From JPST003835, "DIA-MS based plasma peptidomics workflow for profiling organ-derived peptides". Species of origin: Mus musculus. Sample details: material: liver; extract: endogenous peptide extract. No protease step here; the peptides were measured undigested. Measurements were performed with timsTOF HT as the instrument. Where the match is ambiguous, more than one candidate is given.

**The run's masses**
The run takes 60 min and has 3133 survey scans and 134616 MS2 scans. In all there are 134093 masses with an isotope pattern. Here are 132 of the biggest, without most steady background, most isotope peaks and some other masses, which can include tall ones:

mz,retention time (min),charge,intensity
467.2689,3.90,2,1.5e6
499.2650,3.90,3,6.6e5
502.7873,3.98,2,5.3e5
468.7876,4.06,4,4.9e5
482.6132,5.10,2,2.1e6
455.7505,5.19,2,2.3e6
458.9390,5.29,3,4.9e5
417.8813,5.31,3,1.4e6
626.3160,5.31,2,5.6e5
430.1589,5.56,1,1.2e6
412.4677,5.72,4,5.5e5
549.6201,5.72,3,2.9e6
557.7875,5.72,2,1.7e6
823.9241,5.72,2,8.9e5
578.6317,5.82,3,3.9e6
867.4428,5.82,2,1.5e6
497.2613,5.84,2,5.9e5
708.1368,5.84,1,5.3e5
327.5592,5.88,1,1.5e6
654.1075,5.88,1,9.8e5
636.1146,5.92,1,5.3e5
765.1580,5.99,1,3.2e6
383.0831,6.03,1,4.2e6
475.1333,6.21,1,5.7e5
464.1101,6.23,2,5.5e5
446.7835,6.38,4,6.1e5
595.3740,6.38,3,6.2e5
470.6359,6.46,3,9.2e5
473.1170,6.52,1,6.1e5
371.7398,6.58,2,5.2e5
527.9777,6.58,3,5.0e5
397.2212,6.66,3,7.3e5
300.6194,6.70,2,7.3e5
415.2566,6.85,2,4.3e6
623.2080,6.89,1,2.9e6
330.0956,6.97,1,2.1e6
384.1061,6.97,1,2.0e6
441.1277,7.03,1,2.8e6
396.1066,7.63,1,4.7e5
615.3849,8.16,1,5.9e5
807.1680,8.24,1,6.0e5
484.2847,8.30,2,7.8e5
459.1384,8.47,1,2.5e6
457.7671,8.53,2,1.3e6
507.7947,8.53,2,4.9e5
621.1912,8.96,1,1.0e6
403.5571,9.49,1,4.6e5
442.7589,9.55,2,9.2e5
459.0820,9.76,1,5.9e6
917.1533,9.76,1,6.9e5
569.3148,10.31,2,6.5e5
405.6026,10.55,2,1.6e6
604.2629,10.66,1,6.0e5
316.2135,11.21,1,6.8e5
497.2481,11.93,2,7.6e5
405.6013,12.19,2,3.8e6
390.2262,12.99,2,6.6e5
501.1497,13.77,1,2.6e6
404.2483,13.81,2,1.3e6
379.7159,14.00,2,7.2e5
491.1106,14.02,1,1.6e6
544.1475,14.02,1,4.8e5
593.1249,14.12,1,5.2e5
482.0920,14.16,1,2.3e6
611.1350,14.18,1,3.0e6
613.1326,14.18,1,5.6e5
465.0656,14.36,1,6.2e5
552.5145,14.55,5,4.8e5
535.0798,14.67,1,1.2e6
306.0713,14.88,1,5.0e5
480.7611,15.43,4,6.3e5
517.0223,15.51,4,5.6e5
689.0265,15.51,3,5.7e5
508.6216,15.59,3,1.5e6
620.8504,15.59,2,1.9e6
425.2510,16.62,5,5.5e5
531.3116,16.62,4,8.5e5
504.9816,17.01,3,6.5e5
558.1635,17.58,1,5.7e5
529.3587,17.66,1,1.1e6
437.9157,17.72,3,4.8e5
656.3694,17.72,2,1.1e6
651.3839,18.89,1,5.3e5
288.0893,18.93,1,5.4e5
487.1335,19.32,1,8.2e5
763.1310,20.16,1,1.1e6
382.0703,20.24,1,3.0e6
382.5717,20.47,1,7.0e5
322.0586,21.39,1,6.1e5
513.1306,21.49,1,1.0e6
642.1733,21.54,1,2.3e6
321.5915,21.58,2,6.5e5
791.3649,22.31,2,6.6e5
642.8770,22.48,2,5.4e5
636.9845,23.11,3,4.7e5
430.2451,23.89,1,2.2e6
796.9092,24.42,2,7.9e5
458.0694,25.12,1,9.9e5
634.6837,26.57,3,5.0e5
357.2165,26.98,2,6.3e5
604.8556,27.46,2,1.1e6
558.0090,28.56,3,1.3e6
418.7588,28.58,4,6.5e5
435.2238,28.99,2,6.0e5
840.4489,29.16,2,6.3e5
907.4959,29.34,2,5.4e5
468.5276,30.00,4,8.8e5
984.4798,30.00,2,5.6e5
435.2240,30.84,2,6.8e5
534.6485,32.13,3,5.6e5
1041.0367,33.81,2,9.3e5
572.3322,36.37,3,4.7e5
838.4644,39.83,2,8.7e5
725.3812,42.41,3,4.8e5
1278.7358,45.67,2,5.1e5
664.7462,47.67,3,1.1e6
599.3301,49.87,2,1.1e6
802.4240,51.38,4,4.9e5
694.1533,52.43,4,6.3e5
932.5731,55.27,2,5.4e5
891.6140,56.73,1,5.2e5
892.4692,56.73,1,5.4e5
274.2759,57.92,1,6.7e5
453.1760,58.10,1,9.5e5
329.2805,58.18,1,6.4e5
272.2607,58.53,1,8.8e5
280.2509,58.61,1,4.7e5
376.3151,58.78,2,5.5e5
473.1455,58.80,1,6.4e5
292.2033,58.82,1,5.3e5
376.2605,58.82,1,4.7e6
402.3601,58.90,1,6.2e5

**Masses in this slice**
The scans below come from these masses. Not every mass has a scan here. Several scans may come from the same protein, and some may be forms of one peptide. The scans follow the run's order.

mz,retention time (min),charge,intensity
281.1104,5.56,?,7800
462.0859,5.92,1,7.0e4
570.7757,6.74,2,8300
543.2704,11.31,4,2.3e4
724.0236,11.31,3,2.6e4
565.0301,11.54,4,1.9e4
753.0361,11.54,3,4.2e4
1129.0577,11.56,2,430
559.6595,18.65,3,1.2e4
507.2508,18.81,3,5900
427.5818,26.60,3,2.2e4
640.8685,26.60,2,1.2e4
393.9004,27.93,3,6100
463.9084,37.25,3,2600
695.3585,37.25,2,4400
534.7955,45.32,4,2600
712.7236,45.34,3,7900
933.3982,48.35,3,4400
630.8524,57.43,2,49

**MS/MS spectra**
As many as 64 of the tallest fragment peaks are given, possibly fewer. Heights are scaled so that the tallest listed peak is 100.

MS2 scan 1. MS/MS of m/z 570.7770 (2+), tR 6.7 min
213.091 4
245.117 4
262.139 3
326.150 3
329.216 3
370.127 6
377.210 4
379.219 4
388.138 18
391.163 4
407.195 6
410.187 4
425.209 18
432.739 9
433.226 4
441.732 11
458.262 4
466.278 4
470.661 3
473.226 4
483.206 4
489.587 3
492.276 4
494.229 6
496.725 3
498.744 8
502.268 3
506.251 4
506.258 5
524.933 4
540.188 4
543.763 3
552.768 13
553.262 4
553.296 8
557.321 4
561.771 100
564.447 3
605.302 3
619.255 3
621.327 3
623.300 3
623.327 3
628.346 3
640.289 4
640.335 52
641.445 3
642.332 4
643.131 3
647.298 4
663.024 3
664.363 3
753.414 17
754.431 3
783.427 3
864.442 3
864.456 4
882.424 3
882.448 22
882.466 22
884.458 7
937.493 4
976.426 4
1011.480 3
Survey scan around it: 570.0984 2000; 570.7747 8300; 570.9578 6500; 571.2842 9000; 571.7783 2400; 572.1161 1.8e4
Best match: EEEISKYDK
Match confidence: 0.99
Protein: 2-oxoglutarate dehydrogenase complex component E1 (Ogdh, Q60597)
Fragment matches:
- 561.771: parent-H2O^2+
- 640.335: y5
- 882.448: y7
- 388.138: b3
- 425.209: y3
- 753.414: y6
- 441.732: y7^2+
- 553.296: y4
- 407.195: y3-H2O
- 370.127: b3-H2O
- 483.206: b4-H2O
- 976.426: b8-H2O
- 245.117: y2-NH3
- 506.251: y8^2+
- 458.262: int(EISK)
- 377.210: y6^2+
- 262.139: y2
- 864.442: y7-H2O
- 329.216: int(ISK)
- 623.300: y5-NH3

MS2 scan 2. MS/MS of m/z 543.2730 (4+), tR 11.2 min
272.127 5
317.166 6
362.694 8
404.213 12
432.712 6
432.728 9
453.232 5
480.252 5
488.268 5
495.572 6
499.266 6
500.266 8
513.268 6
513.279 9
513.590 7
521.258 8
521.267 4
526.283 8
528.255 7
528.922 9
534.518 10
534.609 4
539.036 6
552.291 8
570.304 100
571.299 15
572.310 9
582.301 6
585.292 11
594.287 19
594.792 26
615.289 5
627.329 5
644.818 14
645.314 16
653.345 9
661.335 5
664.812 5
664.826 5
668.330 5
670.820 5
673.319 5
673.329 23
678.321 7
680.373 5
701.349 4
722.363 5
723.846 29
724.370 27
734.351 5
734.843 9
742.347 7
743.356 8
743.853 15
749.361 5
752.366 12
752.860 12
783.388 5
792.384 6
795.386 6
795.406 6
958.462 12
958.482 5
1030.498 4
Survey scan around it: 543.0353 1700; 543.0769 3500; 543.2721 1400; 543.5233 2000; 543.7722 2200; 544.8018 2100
Best match: APRSTGPGTGTGTAYDRKDYV
Match confidence: 0.99
Protein: Claudin-3 (Cldn3, Q9Z0G9)
Fragment matches:
- 570.304: b6
- 723.846: y13^2+
- 724.370: b8
- 594.792: y10^2+ isotope
- 594.287: y10^2+
- 645.314: y11^2+ isotope
- 743.853: y14-NH3^2+
- 644.818: y11^2+
- 958.462: y7
- 404.213: b9-H2O^2+
- 752.366: y14^2+
- 585.292: y10-H2O^2+
- 513.279: b5
- 743.356: y14-H2O^2+
- 552.291: b6-H2O
- 362.694: b8^2+
- 499.266: int(PRSTG)
- 795.406: y6
- 432.712: b10-H2O^2+
- 792.384: y15-NH3^2+
- 673.319: y12^2+
- 664.812: y12-NH3^2+
- 680.373: y5

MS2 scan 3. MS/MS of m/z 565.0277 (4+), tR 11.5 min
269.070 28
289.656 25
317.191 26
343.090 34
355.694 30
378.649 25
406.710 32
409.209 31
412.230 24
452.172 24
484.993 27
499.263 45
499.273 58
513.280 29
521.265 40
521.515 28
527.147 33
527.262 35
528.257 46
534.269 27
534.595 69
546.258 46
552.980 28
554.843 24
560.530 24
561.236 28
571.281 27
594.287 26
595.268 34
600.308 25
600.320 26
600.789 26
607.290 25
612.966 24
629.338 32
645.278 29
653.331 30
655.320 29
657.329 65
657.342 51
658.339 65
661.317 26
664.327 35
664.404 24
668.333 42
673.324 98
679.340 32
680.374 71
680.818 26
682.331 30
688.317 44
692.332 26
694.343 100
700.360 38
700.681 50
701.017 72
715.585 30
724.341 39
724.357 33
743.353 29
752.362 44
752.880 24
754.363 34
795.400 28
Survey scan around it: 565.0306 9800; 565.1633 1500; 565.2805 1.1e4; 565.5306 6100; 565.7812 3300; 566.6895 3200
Compared with scan 2, this peptide measures about 87.02 Da heavier. Shared peaks include scan 2's y5, y6, y10^2+, y12^2+ and y14^2+. Shifted by that mass: that scan's b5 to 600.308 (b6 here), b6 to 657.329 (b7 here).
Best match: SAPRSTGPGTGTGTAYDRKDYV
Match confidence: 0.90
Protein: Claudin-3 (Cldn3, Q9Z0G9)
Fragment matches:
- 673.324: y12^2+
- 680.374: y5
- 657.329: b7
- 499.263: b5
- 752.362: y14^2+
- 629.338: a7
- 743.353: y14-H2O^2+
- 795.400: y6
- 594.287: y10^2+
- 600.308: b6
- 412.230: b4
- 560.530: parent-H2O^4+

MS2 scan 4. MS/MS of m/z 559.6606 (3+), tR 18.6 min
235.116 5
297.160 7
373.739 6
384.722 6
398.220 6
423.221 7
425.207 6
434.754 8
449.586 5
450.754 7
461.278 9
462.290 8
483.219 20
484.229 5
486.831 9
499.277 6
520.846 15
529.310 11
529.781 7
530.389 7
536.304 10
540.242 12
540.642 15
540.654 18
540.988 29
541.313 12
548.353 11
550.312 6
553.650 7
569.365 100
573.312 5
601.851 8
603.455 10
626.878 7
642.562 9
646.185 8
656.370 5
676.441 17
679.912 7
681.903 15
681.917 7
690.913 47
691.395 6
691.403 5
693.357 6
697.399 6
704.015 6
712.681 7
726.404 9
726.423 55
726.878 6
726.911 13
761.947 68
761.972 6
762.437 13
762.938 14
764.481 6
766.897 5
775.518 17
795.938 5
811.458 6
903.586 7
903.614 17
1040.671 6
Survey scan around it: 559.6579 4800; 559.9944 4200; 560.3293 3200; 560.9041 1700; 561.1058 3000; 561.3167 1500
Best match: GPAAQDPHKVKRLLF
Match confidence: 0.99
Protein: 2-oxoglutarate dehydrogenase complex component E1 (Ogdh, Q60597)
Fragment matches:
- 569.365: y9^2+
- 761.947: y13^2+
- 726.423: y12^2+
- 690.913: y11^2+
- 540.988: y14^3+ isotope
- 483.219: int(PAAQD)
- 540.654: y14^3+
- 903.614: y7
- 775.518: y6
- 676.441: y5
- 681.903: y11-H2O^2+
- 520.846: y8^2+
- 540.242: b6
- 548.353: y4
- 626.878: y10^2+
- 297.160: b4
- 553.650: parent-H2O^3+
- 425.207: b5
- 691.395: b13-NH3^2+
- 1040.671: y8

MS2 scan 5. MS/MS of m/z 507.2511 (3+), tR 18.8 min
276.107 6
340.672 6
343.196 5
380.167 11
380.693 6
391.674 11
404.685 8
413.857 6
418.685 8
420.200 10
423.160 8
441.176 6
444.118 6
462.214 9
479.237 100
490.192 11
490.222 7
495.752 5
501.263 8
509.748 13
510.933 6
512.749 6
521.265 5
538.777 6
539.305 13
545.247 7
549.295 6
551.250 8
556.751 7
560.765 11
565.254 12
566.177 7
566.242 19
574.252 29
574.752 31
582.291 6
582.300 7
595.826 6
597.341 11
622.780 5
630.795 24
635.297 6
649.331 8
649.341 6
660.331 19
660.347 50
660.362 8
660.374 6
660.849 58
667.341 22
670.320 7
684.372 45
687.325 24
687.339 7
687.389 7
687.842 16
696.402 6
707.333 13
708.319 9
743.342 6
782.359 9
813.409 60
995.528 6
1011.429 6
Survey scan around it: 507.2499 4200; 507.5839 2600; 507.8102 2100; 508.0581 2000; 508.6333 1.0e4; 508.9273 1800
Best match: NQHVPMESSHLLQ
Match confidence: 0.99
Protein: Arylacetamide deacetylase (Aadac, Q99PG0)
Fragment matches:
- 479.237: b4
- 813.409: y7
- 684.372: y6
- 574.752: b10^2+ isotope
- 574.252: b10^2+
- 630.795: b11^2+
- 667.341: y6-NH3
- 707.333: b6
- 565.254: b10-H2O^2+
- 597.341: y5
- 380.167: b3
- 462.214: b8^2+
- 418.685: b7^2+
- 687.339: b12^2+
- 512.749: y9-NH3^2+
- 441.176: int(ESSH)
- 521.265: y9^2+

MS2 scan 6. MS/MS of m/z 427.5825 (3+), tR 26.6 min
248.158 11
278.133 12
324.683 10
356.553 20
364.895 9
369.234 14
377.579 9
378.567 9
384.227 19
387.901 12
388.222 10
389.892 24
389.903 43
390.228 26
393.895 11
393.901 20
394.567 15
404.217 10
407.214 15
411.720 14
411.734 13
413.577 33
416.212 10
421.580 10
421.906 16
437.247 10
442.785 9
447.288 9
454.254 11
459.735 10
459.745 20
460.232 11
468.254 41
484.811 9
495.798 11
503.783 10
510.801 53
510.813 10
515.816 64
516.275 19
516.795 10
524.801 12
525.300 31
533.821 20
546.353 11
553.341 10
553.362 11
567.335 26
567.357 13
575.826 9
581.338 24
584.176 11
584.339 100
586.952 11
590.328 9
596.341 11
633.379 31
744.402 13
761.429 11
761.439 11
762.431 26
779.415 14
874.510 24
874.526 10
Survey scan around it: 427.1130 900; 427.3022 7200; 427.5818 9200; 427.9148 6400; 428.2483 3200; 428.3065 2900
Best match: [+42.0106]-AHRLQMRLLT
Match confidence: 0.99
Protein: Haloacid dehalogenase-like hydrolase domain-containing protein 3 (Hdhd3, Q9CYW4)
Fragment matches:
- 584.339: y9^2+
- 515.816: y8^2+
- 468.254: b7^2+
- 633.379: y5
- 874.510: y7
- 581.338: b9^2+
- 516.275: b8-NH3^2+
- 421.906: parent-NH3^3+
- 407.214: b3
- 744.402: y6-NH3
- 524.801: b8^2+
- 761.439: y6
- 459.735: b7-NH3^2+
- 421.580: parent-H2O^3+
- 324.683: b5^2+
- 575.826: y9-NH3^2+

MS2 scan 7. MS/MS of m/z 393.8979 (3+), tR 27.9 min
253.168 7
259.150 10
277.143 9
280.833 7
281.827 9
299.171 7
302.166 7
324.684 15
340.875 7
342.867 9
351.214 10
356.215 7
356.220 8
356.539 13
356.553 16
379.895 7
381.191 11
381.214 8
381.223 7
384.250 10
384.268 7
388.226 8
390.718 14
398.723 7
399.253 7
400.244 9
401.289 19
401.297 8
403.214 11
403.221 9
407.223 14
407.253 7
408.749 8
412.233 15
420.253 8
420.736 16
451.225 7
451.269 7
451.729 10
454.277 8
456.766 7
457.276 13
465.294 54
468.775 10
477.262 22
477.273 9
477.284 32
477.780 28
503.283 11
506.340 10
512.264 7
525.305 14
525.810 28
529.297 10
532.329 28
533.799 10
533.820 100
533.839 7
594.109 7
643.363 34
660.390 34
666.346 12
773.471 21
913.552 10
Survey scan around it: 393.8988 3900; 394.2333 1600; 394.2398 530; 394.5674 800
Against scan 6, the neutral mass is about 101.05 Da lighter. Shared peaks include scan 6's b5^2+. Shifted by that mass, divided by the ion's charge: scan 6's y5 to 532.329 (y4 here), y6 to 660.390 (y5 here), y7 to 773.471 (y6 here), y8^2+ to 465.294 (y7^2+ here), y9^2+ to 533.820 (y8^2+ here).
Best match: [+42.0106]-AHRLQMRLL
Match confidence: 0.99
Protein: Haloacid dehalogenase-like hydrolase domain-containing protein 3 (Hdhd3, Q9CYW4)
Fragment matches:
- 533.820: y8^2+
- 465.294: y7^2+
- 660.390: y5
- 643.363: y5-NH3
- 532.329: y4
- 773.471: y6
- 401.289: y3
- 324.684: b5^2+
- 525.305: y8-NH3^2+
- 529.297: int(RLQM)
- 388.226: parent-NH3^3+
- 356.215: y8^3+
- 407.253: int(HRL)

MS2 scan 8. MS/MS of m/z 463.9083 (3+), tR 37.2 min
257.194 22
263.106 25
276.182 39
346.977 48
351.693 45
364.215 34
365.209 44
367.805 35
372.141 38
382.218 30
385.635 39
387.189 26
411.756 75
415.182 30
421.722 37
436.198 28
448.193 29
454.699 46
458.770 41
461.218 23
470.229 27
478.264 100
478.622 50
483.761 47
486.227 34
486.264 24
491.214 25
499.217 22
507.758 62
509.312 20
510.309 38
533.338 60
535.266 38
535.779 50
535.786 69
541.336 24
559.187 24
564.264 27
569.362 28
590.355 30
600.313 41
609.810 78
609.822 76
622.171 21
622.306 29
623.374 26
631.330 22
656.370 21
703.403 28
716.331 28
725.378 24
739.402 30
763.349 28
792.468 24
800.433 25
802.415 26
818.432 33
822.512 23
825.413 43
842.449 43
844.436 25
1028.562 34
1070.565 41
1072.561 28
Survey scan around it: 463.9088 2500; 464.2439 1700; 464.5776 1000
Best match: TAFDLDAFKKFS
Match confidence: 0.99
Protein: 2-oxoglutarate dehydrogenase complex component E1 (Ogdh, Q60597)
Fragment matches:
- 478.264: y8^2+
- 535.779: y9^2+
- 825.413: y7-NH3
- 842.449: y7
- 600.313: y10-H2O^2+
- 1070.565: y9
- 421.722: y7^2+
- 364.215: y6^2+
- 716.331: b7-H2O
- 656.370: y5
- 509.312: y4

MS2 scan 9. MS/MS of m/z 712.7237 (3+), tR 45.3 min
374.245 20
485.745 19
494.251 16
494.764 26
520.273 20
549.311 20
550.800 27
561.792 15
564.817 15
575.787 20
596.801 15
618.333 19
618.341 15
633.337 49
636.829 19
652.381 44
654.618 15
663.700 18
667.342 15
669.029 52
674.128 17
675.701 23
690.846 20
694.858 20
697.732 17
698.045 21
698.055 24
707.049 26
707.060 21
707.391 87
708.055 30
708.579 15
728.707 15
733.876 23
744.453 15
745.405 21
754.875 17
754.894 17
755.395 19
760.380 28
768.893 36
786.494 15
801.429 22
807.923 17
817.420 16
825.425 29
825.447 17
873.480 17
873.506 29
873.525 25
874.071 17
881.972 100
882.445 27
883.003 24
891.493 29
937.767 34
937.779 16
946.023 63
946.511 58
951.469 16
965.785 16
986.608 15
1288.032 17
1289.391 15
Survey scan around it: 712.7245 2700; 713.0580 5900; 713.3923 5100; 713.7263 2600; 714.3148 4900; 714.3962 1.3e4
Best match: LSERMKNQYLSWLIKNL
Match confidence: 0.99
Protein: Arylacetamide deacetylase (Aadac, Q99PG0)
Fragment matches:
- 881.972: b14^2+
- 946.023: b15^2+
- 768.893: b12^2+
- 825.425: b13^2+
- 760.380: b12-NH3^2+
- 707.049: parent-NH3^3+
- 873.525: y7
- 745.405: b6
- 575.787: b9^2+
- 374.245: y3
- 485.745: b8-NH3^2+
- 494.251: b8^2+
- 986.608: y8
- 667.342: b11-NH3^2+
- 786.494: y6

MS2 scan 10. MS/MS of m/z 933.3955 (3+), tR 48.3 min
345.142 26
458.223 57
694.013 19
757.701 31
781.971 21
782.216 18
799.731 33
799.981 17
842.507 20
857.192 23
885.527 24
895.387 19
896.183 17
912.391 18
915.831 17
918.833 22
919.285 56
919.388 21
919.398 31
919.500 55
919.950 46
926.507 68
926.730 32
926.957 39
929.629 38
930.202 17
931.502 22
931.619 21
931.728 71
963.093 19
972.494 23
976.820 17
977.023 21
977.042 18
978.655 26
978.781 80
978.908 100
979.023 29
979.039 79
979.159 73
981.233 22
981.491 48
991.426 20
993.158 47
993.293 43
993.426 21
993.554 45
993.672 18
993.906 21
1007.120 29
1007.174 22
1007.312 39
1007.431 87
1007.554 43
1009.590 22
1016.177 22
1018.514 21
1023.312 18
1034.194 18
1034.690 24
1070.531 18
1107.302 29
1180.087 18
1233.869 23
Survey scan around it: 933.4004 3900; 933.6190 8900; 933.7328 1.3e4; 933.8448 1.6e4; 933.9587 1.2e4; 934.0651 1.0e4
Best match: no peptide assigned

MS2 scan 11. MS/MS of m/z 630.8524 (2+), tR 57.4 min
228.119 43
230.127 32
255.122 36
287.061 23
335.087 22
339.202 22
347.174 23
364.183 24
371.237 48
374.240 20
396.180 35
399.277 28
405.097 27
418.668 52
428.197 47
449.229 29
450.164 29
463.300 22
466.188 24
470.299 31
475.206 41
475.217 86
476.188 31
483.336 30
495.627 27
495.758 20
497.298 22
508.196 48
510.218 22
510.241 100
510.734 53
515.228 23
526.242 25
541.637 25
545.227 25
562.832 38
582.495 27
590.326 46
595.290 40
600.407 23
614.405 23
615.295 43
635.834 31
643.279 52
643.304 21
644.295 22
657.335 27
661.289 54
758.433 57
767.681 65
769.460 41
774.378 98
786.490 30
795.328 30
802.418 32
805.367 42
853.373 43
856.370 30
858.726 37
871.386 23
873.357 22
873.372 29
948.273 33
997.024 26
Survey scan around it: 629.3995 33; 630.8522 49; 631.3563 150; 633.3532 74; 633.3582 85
Best match: [-17.0265]-QYLSWLIKNL
Match confidence: 0.90
Protein: Arylacetamide deacetylase (Aadac, Q99PG0)
Fragment matches:
- 774.378: b6
- 475.217: b4
- 661.289: b5
- 643.279: b5-H2O
- 769.460: y6-NH3
- 470.299: y4-NH3
- 786.490: y6
- 600.407: y5
- 374.240: y3

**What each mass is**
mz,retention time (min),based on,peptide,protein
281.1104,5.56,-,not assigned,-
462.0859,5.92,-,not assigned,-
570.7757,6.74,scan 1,EEEISKYDK,Ogdh
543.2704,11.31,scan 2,APRSTGPGTGTGTAYDRKDYV,Cldn3
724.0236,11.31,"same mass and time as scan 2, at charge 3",APRSTGPGTGTGTAYDRKDYV,Cldn3
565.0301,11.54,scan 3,SAPRSTGPGTGTGTAYDRKDYV,Cldn3
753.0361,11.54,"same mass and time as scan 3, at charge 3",SAPRSTGPGTGTGTAYDRKDYV,Cldn3
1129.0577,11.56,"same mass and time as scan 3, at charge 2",SAPRSTGPGTGTGTAYDRKDYV,Cldn3
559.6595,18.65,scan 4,GPAAQDPHKVKRLLF,Ogdh
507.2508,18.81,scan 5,NQHVPMESSHLLQ,Aadac
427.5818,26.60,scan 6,[+42.0106]-AHRLQMRLLT,Hdhd3
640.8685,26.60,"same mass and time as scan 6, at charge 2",[+42.0106]-AHRLQMRLLT,Hdhd3
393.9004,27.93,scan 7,[+42.0106]-AHRLQMRLL,Hdhd3
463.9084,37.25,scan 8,TAFDLDAFKKFS,Ogdh
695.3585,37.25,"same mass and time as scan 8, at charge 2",TAFDLDAFKKFS,Ogdh
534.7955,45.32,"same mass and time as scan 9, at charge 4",LSERMKNQYLSWLIKNL,Aadac
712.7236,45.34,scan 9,LSERMKNQYLSWLIKNL,Aadac
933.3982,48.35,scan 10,not assigned,-
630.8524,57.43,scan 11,[-17.0265]-QYLSWLIKNL,Aadac

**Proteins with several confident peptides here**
- Scans 1, 4 and 8: 3 peptides of 2-oxoglutarate dehydrogenase complex component E1 (Ogdh, Q60597). These scans cover residues 556-564, 889-903 and 1012-1023 of its 1023 residues.
- Scans 2 and 3: 2 peptides of Claudin-3 (Cldn3, Q9Z0G9). These scans cover residues 198-219 of its 219 residues.
- Scans 5, 9 and 11: 3 peptides of Arylacetamide deacetylase (Aadac, Q99PG0). These scans cover residues 266-278 and 382-398 of its 398 residues.
- Scans 6 and 7: 2 peptides of Haloacid dehalogenase-like hydrolase domain-containing protein 3 (Hdhd3, Q9CYW4). These scans cover residues 2-11 of its 251 residues.